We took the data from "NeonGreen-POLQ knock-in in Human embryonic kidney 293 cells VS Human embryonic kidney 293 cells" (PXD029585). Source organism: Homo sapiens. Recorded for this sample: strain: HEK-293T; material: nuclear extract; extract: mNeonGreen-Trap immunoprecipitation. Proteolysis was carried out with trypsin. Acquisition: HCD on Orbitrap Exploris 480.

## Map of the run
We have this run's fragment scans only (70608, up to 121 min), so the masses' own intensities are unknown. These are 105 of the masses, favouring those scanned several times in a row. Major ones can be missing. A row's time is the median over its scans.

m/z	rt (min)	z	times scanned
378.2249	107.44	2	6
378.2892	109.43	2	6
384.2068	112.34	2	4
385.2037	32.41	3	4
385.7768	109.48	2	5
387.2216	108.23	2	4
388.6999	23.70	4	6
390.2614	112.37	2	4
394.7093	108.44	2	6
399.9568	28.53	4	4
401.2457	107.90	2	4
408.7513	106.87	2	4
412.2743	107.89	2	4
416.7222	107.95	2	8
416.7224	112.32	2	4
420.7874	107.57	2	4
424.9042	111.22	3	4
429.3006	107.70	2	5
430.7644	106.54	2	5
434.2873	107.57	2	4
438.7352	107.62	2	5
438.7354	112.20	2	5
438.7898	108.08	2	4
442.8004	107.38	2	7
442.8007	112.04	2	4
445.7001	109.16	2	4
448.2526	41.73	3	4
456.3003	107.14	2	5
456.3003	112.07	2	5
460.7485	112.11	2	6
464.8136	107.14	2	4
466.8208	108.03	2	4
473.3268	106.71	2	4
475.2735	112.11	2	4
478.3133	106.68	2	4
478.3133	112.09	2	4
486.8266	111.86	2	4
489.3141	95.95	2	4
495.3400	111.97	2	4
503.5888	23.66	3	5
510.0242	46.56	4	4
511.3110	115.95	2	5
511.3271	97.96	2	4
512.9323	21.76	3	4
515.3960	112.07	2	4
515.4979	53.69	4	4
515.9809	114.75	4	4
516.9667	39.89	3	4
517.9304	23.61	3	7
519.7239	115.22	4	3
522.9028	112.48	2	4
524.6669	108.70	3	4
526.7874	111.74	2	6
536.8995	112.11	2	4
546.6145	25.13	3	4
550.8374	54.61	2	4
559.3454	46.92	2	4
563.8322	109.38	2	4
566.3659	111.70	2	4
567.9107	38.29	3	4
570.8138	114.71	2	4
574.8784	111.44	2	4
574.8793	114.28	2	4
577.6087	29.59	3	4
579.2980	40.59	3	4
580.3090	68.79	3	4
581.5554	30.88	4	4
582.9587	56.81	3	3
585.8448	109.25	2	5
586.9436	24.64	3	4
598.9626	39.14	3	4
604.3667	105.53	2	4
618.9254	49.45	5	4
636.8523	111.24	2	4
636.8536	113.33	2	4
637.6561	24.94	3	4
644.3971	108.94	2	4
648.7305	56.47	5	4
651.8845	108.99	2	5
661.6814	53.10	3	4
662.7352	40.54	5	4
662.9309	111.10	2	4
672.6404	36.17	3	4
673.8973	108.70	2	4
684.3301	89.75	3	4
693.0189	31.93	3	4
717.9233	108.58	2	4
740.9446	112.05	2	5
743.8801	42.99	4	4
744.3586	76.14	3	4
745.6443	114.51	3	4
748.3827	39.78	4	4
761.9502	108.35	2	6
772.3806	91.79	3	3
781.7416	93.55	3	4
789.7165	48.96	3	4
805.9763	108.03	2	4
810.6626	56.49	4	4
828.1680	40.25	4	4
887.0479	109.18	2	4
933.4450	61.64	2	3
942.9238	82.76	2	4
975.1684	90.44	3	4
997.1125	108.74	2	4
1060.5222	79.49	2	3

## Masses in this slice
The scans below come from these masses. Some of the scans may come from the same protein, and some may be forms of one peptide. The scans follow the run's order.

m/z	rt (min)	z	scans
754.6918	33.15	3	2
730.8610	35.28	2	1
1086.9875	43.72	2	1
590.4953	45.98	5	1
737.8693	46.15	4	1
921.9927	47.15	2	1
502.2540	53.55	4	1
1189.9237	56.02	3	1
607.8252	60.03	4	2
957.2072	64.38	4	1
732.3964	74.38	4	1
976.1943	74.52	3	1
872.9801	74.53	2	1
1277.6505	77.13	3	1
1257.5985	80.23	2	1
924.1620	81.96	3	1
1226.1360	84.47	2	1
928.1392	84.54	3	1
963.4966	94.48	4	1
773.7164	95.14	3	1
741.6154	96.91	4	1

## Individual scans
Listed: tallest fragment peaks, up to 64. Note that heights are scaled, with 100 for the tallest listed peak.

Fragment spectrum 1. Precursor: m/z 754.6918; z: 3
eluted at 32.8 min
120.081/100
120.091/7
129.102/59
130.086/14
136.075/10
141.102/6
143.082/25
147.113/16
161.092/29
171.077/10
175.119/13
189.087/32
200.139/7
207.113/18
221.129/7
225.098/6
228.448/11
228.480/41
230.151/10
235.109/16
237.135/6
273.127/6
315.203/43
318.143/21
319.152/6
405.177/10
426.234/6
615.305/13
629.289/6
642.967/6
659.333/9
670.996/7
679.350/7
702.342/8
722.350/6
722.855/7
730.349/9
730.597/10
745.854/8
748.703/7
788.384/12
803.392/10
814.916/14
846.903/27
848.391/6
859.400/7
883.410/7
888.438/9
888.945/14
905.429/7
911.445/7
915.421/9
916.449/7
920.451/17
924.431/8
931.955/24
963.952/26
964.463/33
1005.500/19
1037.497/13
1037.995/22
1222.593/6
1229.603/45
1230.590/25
Interpreted peaks:
147.113	y1
315.203	y3
659.333	y6
788.384	y7
1229.603	y11
615.305	y11(2+)
679.350	y12(2+)
803.392	y14(2+)
846.903	y15(2+)
920.451	y16(2+)
963.952	y17(2+)
1037.497	y18(2+)
189.087	b2
129.102	y1-H2O
130.086	y1-NH3
200.139	y2-H2O
426.234	y4-NH3
911.445	y16-H2O(2+)
931.955	y17-CH4SO(2+)
1005.500	y18-CH4SO(2+)
171.077	b2-H2O
318.143	b3-H2O
405.177	b4-H2O
161.092	a2
207.113	internal FS-CO
230.151	internal TK
235.109	internal FS
120.081	imm(F)
1037.995	y18(2+) iso1
Call: STFSFSM(ox)TKPSEKESEQPAK (prob. 0.99)
From: Nuclear pore complex protein Nup153 (NUP153, P49790)

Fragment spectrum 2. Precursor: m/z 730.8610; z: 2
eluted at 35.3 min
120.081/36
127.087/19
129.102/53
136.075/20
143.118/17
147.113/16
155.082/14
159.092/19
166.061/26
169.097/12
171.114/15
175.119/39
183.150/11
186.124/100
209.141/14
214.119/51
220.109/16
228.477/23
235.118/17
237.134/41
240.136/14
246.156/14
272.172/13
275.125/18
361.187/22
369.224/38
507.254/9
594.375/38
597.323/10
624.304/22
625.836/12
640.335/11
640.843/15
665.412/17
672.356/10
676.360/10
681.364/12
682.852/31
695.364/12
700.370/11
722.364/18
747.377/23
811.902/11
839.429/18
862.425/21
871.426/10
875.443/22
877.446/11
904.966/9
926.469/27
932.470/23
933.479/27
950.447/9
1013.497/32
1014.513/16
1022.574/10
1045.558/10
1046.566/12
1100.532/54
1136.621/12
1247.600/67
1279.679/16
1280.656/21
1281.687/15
Interpreted peaks:
147.113	y1
681.364	y6
839.429	y8
926.469	y9
1013.497	y10
507.254	y10(2+)
1100.532	y11
1247.600	y12
624.304	y12(2+)
214.119	b2
361.187	b3
129.102	y1-H2O
186.124	a2
120.081	imm(F)
Call: NVFSSSGTSFSGRK (prob. 0.99)
From: Nuclear pore complex protein Nup153 (NUP153, P49790)

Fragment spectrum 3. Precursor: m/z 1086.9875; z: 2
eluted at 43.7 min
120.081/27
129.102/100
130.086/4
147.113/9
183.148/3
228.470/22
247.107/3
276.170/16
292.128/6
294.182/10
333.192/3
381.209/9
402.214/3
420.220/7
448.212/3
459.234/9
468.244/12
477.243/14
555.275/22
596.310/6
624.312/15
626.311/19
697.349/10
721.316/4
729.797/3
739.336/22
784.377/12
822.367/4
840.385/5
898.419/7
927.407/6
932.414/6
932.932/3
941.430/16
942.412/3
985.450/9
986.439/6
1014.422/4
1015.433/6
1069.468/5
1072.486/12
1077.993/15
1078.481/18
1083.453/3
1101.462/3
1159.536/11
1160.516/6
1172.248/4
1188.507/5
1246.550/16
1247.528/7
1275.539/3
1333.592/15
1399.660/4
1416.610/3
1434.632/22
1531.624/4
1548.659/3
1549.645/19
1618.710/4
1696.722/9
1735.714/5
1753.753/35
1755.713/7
Interpreted peaks:
147.113	y1
294.182	y2
381.209	y3
468.244	y4
555.275	y5
626.311	y6
697.349	y7
784.377	y8
898.419	y9
985.450	y10
1072.486	y11
1159.536	y12
1246.550	y13
1333.592	y14
1434.632	y15
1549.645	y16
1696.722	y17
1753.753	y18
941.430	y19(2+)
292.128	b3
420.220	b4
477.243	b5
624.312	b6
739.336	b7
840.385	b8
927.407	b9
1188.507	b12
1275.539	b13
1618.710	b17
129.102	y1-H2O
130.086	y1-NH3
276.170	y2-H2O
1416.610	y15-H2O
1531.624	y16-H2O
1735.714	y18-H2O
932.414	y19-H2O(2+)
402.214	b4-H2O
459.234	b5-H2O
721.316	b7-H2O
822.367	b8-H2O
1083.453	b11-H2O
729.797	b15-H2O(2+)
1160.516	a12
1077.993	parent-H2O(2+)
1078.481	parent-NH3(2+)
333.192	internal GFK
120.081	imm(F)
Call: SGFKGFDTSSSSSNSAASSSFK (prob. 0.99)
From: Nuclear pore complex protein Nup153 (NUP153, P49790)

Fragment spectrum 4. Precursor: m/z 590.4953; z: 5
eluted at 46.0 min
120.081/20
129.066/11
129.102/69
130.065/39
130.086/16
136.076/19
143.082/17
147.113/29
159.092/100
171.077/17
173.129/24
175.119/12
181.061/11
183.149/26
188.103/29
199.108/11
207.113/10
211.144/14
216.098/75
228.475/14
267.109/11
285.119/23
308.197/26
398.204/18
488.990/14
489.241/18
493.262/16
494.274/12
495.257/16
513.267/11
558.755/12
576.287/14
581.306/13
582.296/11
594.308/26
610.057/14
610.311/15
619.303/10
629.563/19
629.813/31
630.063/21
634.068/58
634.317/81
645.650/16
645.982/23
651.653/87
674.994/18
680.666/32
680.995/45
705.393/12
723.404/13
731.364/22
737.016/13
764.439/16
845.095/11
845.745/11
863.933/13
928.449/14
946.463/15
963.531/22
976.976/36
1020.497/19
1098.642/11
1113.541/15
Interpreted peaks:
147.113	y1
493.262	y5
594.308	y6
731.364	y7
946.463	y9
863.933	y16(2+)
576.287	y16(3+)
928.449	y17(2+)
619.303	y17(3+)
976.976	y18(2+)
651.653	y18(3+)
1020.497	y19(2+)
680.666	y19(3+)
1113.541	y20(2+)
216.098	b2
513.267	b5
723.404	b7
129.102	y1-H2O
130.086	y1-NH3
285.119	b3-H2O
398.204	b4-H2O
495.257	b5-H2O
705.393	b7-H2O
188.103	a2
183.149	internal LP-CO
211.144	internal LP
308.197	internal LPP
494.274	internal PPLW
581.306	internal PPLWS
159.092	imm(W)
680.995	y19(3+) iso1
Call: NTSLPPLWSPEAERSHSLSQHTATSSK (prob. 0.99)
From: Nuclear pore complex protein Nup153 (NUP153, P49790)

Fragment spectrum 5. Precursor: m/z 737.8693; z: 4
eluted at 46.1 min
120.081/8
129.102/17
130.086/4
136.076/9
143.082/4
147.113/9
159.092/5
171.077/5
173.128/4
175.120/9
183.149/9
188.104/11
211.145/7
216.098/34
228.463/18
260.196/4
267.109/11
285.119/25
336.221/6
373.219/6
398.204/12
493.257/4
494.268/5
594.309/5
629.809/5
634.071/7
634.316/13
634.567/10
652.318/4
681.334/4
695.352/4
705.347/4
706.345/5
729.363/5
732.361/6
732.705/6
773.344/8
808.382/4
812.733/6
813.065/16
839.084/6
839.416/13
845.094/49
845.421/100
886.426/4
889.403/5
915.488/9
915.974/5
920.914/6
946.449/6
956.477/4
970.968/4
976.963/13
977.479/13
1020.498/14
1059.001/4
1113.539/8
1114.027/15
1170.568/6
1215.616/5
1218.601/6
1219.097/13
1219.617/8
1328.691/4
Same neutral mass as scan 4, in a different charge state and at about the same time. Recurring here: scan 4's b2, y1, y5, y6, y9, y18(2+), y19(2+) and y20(2+).
Interpreted peaks:
147.113	y1
493.257	y5
594.309	y6
946.449	y9
976.963	y18(2+)
1020.498	y19(2+)
1113.539	y20(2+)
1218.601	y22(2+)
812.733	y22(3+)
845.094	y23(3+)
216.098	b2
129.102	y1-H2O
130.086	y1-NH3
285.119	b3-H2O
398.204	b4-H2O
1219.617	b22-H2O(2+)
188.104	a2
159.092	imm(W)
813.065	y22(3+) iso1
1219.097	y22(2+) iso1
Call: NTSLPPLWSPEAERSHSLSQHTATSSK (prob. 0.90)
From: Nuclear pore complex protein Nup153 (NUP153, P49790)

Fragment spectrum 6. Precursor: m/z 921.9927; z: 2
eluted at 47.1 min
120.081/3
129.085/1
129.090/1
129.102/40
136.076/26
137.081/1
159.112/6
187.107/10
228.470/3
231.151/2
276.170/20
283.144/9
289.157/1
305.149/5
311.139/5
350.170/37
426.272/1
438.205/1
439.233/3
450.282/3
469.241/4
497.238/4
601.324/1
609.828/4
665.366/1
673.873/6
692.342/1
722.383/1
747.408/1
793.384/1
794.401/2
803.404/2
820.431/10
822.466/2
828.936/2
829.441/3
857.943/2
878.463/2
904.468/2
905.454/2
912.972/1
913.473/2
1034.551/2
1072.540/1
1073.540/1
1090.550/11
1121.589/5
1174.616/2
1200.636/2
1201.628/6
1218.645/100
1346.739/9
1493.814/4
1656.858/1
Interpreted peaks:
450.282	y3
820.431	y7
1034.551	y9
1121.589	y10
1218.645	y11
609.828	y11(2+)
1346.739	y12
673.873	y12(2+)
1493.814	y13
747.408	y13(2+)
1656.858	y14
828.936	y14(2+)
878.463	y15(2+)
187.107	b2
350.170	b3
497.238	b4
722.383	b6
129.102	y1-H2O
803.404	y7-NH3
1200.636	y11-H2O
1201.628	y11-NH3
665.366	y12-NH3(2+)
159.112	a2
469.241	a4
912.972	parent-H2O(2+)
913.473	parent-NH3(2+)
276.170	internal FK
283.144	internal YF-CO
311.139	internal YF
426.272	internal KPSL
439.233	internal YFK
120.081	imm(F)
136.076	imm(Y)
137.081	imm(Y) iso1
829.441	y14(2+) iso1
Call: SVYFKPSLTPSGEFRK (prob. 0.99)
From: Nuclear pore complex protein Nup153 (NUP153, P49790)

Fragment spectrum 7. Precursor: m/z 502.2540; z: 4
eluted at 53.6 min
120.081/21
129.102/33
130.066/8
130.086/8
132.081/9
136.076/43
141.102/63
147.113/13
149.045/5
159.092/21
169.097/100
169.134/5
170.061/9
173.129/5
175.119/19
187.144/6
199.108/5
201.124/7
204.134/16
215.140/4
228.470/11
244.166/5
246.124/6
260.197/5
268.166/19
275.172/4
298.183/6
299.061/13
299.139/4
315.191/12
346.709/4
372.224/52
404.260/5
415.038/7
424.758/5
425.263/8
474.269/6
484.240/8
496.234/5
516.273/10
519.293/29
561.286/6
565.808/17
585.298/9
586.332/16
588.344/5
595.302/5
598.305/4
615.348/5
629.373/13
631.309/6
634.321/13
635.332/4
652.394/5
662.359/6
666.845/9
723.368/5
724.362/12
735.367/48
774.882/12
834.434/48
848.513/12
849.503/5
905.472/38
Interpreted peaks:
175.119	y1
404.260	y3
629.373	y5
315.191	y5(2+)
516.273	y8(2+)
565.808	y9(2+)
615.348	y10(2+)
666.845	y11(2+)
724.362	y12(2+)
774.882	y13(2+)
159.092	imm(W)
Call: WGTLTDCVVMRDPQTKR (prob. 0.90)
From: Heterogeneous nuclear ribonucleoprotein A3 (HNRNPA3, P51991)

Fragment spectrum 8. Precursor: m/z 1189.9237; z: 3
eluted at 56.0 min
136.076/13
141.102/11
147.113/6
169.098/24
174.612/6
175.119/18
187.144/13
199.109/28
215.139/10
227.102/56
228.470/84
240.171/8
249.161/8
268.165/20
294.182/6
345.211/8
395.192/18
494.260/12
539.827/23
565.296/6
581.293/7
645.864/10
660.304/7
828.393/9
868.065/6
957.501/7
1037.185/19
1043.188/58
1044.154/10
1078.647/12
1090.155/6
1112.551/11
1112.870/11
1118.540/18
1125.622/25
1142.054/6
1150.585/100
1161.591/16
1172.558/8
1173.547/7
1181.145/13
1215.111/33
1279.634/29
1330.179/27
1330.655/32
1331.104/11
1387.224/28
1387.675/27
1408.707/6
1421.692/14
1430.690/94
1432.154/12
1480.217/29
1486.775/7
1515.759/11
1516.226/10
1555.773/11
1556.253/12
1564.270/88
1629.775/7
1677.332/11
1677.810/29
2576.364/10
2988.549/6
Interpreted peaks:
175.119	y1
1078.647	y9
539.827	y9(2+)
645.864	y11(2+)
957.501	y17(2+)
1150.585	y21(2+)
1215.111	y22(2+)
1279.634	y23(2+)
1430.690	y26(2+)
1515.759	y28(2+)
1564.270	y29(2+)
1677.332	y31(2+)
215.139	b2
1480.217	b28(2+)
1142.054	y21-NH3(2+)
1421.692	y26-H2O(2+)
1555.773	y29-NH3(2+)
294.182	b3-H2O
187.144	a2
141.102	internal PA-CO
169.098	internal PA
199.109	internal TP
227.102	internal PE
268.165	internal PAV
395.192	internal PEPA
494.260	internal PEPAV
581.293	internal PEPAVS
136.076	imm(Y)
Call: ITPEPAVSNTEEPSTTSTASNYPDVLTRPSLHR (prob. 0.90)
From: Nuclear pore complex protein Nup153 (NUP153, P49790)

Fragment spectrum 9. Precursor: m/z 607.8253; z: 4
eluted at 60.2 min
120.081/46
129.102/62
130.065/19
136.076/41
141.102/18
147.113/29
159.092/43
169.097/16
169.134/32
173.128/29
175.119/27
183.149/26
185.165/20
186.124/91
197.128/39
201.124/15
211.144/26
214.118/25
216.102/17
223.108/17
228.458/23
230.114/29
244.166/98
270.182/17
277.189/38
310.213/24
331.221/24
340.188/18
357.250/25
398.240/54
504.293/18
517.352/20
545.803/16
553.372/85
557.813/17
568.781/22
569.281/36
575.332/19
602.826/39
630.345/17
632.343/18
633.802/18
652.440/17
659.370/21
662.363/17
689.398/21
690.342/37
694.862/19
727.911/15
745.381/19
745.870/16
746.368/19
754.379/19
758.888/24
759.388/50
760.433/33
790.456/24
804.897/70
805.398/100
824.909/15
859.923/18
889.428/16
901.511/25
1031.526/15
Interpreted peaks:
147.113	y1
244.166	y2
357.250	y3
553.372	y5
277.189	y5(2+)
652.440	y6
504.293	b4
575.332	b5
662.363	b6
790.456	b7
758.888	b13(2+)
129.102	y1-H2O
310.213	internal PVL
340.188	internal PLE
120.081	imm(F)
Call: TRFVASKPLEEEEMEVPVLPK (prob. 0.99)
From: Nuclear pore complex protein Nup153 (NUP153, P49790)

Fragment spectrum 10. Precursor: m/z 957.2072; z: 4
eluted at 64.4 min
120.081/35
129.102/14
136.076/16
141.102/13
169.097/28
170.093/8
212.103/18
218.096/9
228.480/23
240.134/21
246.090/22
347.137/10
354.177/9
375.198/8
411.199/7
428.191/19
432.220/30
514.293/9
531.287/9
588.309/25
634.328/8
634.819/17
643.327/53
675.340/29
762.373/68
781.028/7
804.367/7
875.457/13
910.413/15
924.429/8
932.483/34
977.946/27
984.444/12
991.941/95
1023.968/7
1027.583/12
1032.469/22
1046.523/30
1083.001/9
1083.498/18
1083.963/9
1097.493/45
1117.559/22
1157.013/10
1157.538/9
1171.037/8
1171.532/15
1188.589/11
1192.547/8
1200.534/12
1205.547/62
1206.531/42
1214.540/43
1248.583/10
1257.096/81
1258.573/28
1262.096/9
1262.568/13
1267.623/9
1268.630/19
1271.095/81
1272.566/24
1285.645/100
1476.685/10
Interpreted peaks:
375.198	y5
432.220	y6
531.287	y7
588.309	y8
675.340	y9
762.373	y10
875.457	y11
932.483	y12
1046.523	y13
1117.559	y14
1188.589	y15
1285.645	y16
643.327	y16(2+)
246.090	b2
347.137	b3
910.413	b16(2+)
991.941	b17(2+)
1097.493	b19(2+)
1214.540	b21(2+)
1271.095	b22(2+)
984.444	b27(3+)
129.102	y1-H2O
1268.630	y16-NH3
634.328	y16-H2O(2+)
634.819	y16-NH3(2+)
1248.583	y27-H2O(2+)
1205.547	b21-H2O(2+)
1262.568	b22-NH3(2+)
218.096	a2
141.102	internal PA-CO
169.097	internal PA
212.103	internal PN
240.134	internal PAA
354.177	internal PAAN
411.199	internal PAANG
120.081	imm(F)
136.076	imm(Y)
Call: NMTPGQNREQRESGFSYPNFSLPAANGLSSGVGGGGGK (prob. 0.99)
From: Nuclear pore complex protein Nup153 (NUP153, P49790)

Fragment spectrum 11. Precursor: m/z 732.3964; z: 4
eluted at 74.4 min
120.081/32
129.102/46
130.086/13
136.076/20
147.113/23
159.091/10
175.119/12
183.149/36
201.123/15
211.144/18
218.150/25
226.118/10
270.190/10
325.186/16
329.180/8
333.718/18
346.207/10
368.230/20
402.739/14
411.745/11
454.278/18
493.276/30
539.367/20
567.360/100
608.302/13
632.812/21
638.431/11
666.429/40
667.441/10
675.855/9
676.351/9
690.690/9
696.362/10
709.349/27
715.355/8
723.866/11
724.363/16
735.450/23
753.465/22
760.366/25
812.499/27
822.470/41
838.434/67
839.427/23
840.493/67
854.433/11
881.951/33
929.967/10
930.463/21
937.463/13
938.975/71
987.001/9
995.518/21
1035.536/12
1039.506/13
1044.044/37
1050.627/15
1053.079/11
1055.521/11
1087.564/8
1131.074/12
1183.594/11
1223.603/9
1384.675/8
Interpreted peaks:
147.113	y1
218.150	y2
346.207	y3
493.276	y4
608.302	y5
709.349	y6
937.463	y8
675.855	y12(2+)
838.434	y15(2+)
881.951	y16(2+)
938.975	y17(2+)
995.518	y18(2+)
1044.044	y19(2+)
696.362	y19(3+)
1087.564	y20(2+)
1131.074	y21(2+)
270.190	b2
454.278	b4
567.360	b5
666.429	b6
333.718	b6(2+)
753.465	b7
840.493	b8
1050.627	b10
1053.079	b20(2+)
129.102	y1-H2O
130.086	y1-NH3
201.123	y2-NH3
329.180	y3-NH3
724.363	y13-H2O(2+)
929.967	y17-H2O(2+)
930.463	y17-NH3(2+)
987.001	y18-NH3(2+)
1035.536	y19-NH3(2+)
175.119	b3-H2O(2+)
735.450	b7-H2O
368.230	b7-H2O(2+)
411.745	b8-H2O(2+)
539.367	a5
638.431	a6
812.499	a8
183.149	internal IP-CO
211.144	internal IP
325.186	internal PLN
120.081	imm(F)
676.351	y12(2+) iso1
Call: RIPSIVSSPLNSPLDRSGIDITDFQAK (prob. 0.99)
From: Nuclear pore complex protein Nup153 (NUP153, P49790)

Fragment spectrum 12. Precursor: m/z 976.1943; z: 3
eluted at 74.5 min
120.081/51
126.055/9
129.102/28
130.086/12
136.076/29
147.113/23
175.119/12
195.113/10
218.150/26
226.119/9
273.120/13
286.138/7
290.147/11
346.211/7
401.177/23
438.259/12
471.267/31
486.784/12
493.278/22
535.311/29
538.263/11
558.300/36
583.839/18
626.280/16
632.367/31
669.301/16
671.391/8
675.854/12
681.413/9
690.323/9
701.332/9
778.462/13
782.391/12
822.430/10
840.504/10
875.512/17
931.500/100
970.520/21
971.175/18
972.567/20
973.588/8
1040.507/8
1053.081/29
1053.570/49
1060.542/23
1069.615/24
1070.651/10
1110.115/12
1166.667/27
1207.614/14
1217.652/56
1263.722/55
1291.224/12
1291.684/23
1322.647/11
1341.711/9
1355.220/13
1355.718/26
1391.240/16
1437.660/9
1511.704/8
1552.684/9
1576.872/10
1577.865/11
The same neutral mass as scan 11, in a different charge state and at about the same time. Recurring here: that scan's b8, b20(2+), y1, y2, y3, y4 and y12(2+).
Interpreted peaks:
147.113	y1
218.150	y2
346.211	y3
493.278	y4
822.430	y7
675.854	y12(2+)
840.504	b8
1576.872	b15
1053.081	b20(2+)
1217.652	b23(2+)
1355.220	b25(2+)
129.102	y1-H2O
130.086	y1-NH3
175.119	b3-H2O(2+)
970.520	parent-NH3(3+)
286.138	internal GID
120.081	imm(F)
1355.718	b25(2+) iso1
1577.865	b15 iso1
Call: RIPSIVSSPLNSPLDRSGIDITDFQAK (prob. 0.90)
From: Nuclear pore complex protein Nup153 (NUP153, P49790)

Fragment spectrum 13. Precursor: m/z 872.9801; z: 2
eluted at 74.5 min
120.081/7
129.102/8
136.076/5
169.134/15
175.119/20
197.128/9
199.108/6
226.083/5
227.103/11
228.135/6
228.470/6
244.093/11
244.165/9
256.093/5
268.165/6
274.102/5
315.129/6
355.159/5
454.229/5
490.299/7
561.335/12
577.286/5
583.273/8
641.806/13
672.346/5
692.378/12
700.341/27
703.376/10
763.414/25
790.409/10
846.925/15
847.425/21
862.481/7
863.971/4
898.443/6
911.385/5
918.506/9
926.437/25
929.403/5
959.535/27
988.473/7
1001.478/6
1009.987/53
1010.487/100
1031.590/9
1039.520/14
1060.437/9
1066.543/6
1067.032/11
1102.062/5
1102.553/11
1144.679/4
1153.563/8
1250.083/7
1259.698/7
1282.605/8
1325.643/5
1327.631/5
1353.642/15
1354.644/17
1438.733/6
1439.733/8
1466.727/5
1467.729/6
Interpreted peaks:
244.165	y2
703.376	y7
790.409	y8
918.506	y9
1031.590	y10
1144.679	y11
1259.698	y12
274.102	b3
129.102	y1-H2O
256.093	b3-H2O
355.159	b4-H2O
583.273	b6-H2O
863.971	parent-H2O(2+)
120.081	imm(F)
Call: EGSVLDILKSPGFASPK (prob. 0.90)
From: Nuclear pore complex protein Nup153 (NUP153, P49790)

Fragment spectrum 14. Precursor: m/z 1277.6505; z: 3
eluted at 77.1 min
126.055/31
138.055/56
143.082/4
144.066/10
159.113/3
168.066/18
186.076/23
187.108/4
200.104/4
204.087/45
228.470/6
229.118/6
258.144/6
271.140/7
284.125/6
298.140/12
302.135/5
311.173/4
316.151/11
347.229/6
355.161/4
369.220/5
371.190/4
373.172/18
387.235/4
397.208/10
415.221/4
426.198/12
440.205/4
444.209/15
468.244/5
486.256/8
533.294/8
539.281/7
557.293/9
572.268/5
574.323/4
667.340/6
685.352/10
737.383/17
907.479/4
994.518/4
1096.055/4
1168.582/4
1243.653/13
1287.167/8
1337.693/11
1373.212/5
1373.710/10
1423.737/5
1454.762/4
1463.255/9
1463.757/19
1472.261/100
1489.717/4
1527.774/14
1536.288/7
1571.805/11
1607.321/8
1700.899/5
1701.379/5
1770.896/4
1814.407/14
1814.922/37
Interpreted peaks: none made
Call: none found

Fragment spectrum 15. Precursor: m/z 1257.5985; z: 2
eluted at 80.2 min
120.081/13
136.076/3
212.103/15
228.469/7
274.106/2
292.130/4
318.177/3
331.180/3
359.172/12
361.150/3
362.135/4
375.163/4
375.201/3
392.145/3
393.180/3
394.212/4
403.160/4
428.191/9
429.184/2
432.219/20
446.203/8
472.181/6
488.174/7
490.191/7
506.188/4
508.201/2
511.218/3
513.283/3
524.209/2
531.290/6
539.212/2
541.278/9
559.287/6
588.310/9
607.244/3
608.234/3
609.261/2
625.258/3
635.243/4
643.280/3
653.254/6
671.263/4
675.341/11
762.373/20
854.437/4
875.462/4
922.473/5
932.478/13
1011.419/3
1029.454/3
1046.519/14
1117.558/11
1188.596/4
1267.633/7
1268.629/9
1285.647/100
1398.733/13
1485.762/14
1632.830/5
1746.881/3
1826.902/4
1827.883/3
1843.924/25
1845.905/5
Against scan 10, the neutral mass is about 1311.62 Da lighter. The peaks in common include scan 10's y9, y10, y11, y12, y13, y14, y15 and y16.
Interpreted peaks:
318.177	y4
375.201	y5
432.219	y6
531.290	y7
588.310	y8
675.341	y9
762.373	y10
875.462	y11
932.478	y12
1046.519	y13
1117.558	y14
559.287	y14(2+)
1188.596	y15
1285.647	y16
1398.733	y17
1485.762	y18
1632.830	y19
1746.881	y20
1843.924	y21
922.473	y21(2+)
274.106	b3
508.201	b5
671.263	b6
1267.633	y16-H2O
1268.629	y16-NH3
1826.902	y21-NH3
403.160	b4-H2O
490.191	b5-H2O
653.254	b6-H2O
1011.419	b9-H2O
212.103	internal PN
292.130	internal SGF
359.172	internal PNF
375.163	internal YPN
446.203	internal PNFS
120.081	imm(F)
136.076	imm(Y)
Call: ESGFSYPNFSLPAANGLSSGVGGGGGK (prob. 0.99)
From: Nuclear pore complex protein Nup153 (NUP153, P49790)

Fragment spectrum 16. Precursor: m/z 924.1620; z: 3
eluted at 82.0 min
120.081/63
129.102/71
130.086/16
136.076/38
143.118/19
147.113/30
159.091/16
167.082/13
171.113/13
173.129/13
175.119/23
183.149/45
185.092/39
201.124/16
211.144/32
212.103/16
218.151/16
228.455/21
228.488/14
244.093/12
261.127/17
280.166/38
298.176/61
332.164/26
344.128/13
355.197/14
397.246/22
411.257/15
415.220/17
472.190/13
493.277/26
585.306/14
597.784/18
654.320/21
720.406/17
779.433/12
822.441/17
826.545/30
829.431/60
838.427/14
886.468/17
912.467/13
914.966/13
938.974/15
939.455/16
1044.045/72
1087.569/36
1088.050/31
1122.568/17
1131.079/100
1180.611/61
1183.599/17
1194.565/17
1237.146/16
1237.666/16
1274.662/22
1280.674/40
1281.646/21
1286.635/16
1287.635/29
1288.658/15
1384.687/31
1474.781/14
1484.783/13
Compared with scan 11, this peptide measures about 156.09 Da lighter. Recurring here: scan 11's y1, y2, y4, y15(2+), y17(2+), y19(2+), y20(2+) and y21(2+). Shifted by that mass: scan 11's b5 to 411.257 (b4 here).
Interpreted peaks:
147.113	y1
218.151	y2
493.277	y4
822.441	y7
838.427	y15(2+)
938.974	y17(2+)
1044.045	y19(2+)
1087.569	y20(2+)
1131.079	y21(2+)
1180.611	y22(2+)
1237.146	y23(2+)
1280.674	y24(2+)
886.468	y25(3+)
211.144	b2
298.176	b3
411.257	b4
129.102	y1-H2O
130.086	y1-NH3
201.124	y2-NH3
829.431	y15-H2O(2+)
1122.568	y21-NH3(2+)
280.166	b3-H2O
183.149	a2
143.118	internal GI-CO
167.082	internal PS-H2O
171.113	internal GI
185.092	internal PS
397.246	internal PSIV
120.081	imm(F)
Call: IPSIVSSPLNSPLDRSGIDITDFQAK (prob. 0.90)
From: Nuclear pore complex protein Nup153 (NUP153, P49790)

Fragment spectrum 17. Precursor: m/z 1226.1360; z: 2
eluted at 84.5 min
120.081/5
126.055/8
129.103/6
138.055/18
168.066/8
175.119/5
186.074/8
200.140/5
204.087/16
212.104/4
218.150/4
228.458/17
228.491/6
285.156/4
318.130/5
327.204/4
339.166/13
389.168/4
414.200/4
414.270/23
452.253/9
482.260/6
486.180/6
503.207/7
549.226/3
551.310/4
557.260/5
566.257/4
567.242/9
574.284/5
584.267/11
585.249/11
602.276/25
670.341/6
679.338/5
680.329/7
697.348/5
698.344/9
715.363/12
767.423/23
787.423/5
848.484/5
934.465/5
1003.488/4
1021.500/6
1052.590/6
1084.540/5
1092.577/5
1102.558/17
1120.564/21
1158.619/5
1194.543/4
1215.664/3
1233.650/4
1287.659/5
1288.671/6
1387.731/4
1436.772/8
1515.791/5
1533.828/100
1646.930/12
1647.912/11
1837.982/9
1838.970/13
Interpreted peaks: none made
Call: unknown

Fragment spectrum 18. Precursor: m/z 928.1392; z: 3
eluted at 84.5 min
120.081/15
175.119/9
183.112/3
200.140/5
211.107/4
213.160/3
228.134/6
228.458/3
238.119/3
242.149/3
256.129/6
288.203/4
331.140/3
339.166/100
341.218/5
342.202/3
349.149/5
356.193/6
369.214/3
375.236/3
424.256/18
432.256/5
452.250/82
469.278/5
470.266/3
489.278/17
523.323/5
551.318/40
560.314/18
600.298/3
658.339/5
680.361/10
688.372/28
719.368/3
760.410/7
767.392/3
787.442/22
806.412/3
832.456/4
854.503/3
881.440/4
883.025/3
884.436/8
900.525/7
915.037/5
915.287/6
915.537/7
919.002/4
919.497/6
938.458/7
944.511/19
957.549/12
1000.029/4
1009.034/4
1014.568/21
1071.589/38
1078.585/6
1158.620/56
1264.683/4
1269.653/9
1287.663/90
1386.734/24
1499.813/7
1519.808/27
Interpreted peaks:
719.368	y6
832.456	y7
1078.585	y9
1264.683	y11
1519.808	y14
760.410	y14(2+)
944.511	y18(2+)
1009.034	y19(2+)
349.149	b4
1000.029	y19-H2O(2+)
331.140	b4-H2O
120.081	imm(F)
Call: GGFSFGNVEPASLPSASVFVLGRTEEK (prob. 0.90)
From: Nuclear pore complex protein Nup153 (NUP153, P49790)

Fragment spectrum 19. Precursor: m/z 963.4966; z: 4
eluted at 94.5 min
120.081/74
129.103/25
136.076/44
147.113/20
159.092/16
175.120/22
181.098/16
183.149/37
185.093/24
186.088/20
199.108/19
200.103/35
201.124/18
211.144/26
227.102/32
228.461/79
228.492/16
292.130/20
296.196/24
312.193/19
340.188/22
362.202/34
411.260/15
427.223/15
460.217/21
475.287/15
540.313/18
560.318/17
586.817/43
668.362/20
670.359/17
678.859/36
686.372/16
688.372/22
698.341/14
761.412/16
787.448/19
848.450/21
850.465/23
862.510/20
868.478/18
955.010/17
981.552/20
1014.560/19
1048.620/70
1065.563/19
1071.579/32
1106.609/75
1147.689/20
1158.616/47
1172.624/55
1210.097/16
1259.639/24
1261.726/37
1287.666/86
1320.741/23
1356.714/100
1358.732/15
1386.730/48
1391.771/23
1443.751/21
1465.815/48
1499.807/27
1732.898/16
Interpreted peaks:
147.113	y1
362.202	y3
475.287	y4
761.412	y7
848.450	y8
1172.624	y11
586.817	y11(2+)
1259.639	y12
1356.714	y13
678.859	y13(2+)
1443.751	y14
201.124	b2
411.260	b4
129.103	y1-H2O
296.196	b3-H2O
868.478	b9-H2O
981.552	b10-H2O
312.193	internal PIT
340.188	internal PEI
460.217	internal PTFN
120.081	imm(F)
Call: ISLPITSSSLPTFNFSSPEITTSSPSPINSSQALTNK (prob. 0.90)
From: Nuclear pore complex protein Nup153 (NUP153, P49790)

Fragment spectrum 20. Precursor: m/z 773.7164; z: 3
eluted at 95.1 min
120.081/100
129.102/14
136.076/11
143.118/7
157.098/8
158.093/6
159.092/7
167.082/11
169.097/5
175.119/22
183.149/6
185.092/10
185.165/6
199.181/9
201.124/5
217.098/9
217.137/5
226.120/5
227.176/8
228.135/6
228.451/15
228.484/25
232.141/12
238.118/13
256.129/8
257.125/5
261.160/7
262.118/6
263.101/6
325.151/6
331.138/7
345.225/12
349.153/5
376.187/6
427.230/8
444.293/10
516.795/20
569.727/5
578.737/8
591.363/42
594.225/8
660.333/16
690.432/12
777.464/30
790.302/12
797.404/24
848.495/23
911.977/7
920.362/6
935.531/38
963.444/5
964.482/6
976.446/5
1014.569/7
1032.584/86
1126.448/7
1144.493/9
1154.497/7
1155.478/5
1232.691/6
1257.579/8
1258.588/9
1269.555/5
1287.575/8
Interpreted peaks:
175.119	y1
232.141	y2
345.225	y3
444.293	y4
591.363	y5
690.432	y6
777.464	y7
848.495	y8
935.531	y9
1032.584	y10
516.795	y10(2+)
1232.691	y12
262.118	b3
349.153	b4
158.093	y1-NH3
1014.569	y10-H2O
331.138	b4-H2O
1269.555	b13-H2O
157.098	internal PS-CO
167.082	internal PS-H2O
169.097	internal PA
185.092	internal PS
201.124	internal SL
238.118	internal PAS-H2O
256.129	internal PAS
120.081	imm(F)
Call: GGFSFGNVEPASLPSASVFVLGR plus an aluminium ion in place of three protons (+23.958 Da), site not determined (prob. 0.90)
From: Nuclear pore complex protein Nup153 (NUP153, P49790)

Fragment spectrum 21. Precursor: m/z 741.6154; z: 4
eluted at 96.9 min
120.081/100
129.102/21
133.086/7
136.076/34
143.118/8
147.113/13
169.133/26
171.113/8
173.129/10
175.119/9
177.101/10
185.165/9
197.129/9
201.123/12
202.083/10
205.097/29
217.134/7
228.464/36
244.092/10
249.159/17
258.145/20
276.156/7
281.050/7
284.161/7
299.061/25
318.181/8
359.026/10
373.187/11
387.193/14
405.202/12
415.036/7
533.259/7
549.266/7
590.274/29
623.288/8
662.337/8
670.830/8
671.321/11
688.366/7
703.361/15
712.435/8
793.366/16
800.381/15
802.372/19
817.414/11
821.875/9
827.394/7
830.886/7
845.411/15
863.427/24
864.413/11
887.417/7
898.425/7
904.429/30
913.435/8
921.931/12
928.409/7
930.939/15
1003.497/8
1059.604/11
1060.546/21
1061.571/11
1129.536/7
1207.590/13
Interpreted peaks: none made
Call: no reliable match

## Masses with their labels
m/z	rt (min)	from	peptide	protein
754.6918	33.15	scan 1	STFSFSM(ox)TKPSEKESEQPAK	NUP153
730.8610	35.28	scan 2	NVFSSSGTSFSGRK	NUP153
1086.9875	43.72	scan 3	SGFKGFDTSSSSSNSAASSSFK	NUP153
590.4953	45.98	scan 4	NTSLPPLWSPEAERSHSLSQHTATSSK	NUP153
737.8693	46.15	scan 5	NTSLPPLWSPEAERSHSLSQHTATSSK	NUP153
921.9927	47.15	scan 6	SVYFKPSLTPSGEFRK	NUP153
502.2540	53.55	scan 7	WGTLTDCVVMRDPQTKR	HNRNPA3
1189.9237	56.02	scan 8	ITPEPAVSNTEEPSTTSTASNYPDVLTRPSLHR	NUP153
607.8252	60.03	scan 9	TRFVASKPLEEEEMEVPVLPK	NUP153
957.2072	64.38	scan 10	NMTPGQNREQRESGFSYPNFSLPAANGLSSGVGGGGGK	NUP153
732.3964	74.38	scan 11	RIPSIVSSPLNSPLDRSGIDITDFQAK	NUP153
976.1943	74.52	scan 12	RIPSIVSSPLNSPLDRSGIDITDFQAK	NUP153
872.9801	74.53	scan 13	EGSVLDILKSPGFASPK	NUP153
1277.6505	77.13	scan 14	unknown	-
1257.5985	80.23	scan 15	ESGFSYPNFSLPAANGLSSGVGGGGGK	NUP153
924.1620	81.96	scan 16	IPSIVSSPLNSPLDRSGIDITDFQAK	NUP153
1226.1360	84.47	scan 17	unknown	-
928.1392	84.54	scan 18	GGFSFGNVEPASLPSASVFVLGRTEEK	NUP153
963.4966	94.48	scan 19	ISLPITSSSLPTFNFSSPEITTSSPSPINSSQALTNK	NUP153
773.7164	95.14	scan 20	GGFSFGNVEPASLPSASVFVLGR + an aluminium ion in place of three protons (+23.958 Da) (site open)	NUP153
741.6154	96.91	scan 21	unknown	-

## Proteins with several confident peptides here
- Scans 1, 2, 3, 4, 5, 6, 8, 9, 10, 11, 12, 13, 15, 16, 18, 19 and 20: 15 peptides of Nuclear pore complex protein Nup153 (NUP153, P49790). These scans cover residues 101-133, 201-227, 327-353, 380-395, 411-448, 454-511, 605-621, 883-904, 1080-1106, 1149-1168 and 1453-1466 of its 1475 residues.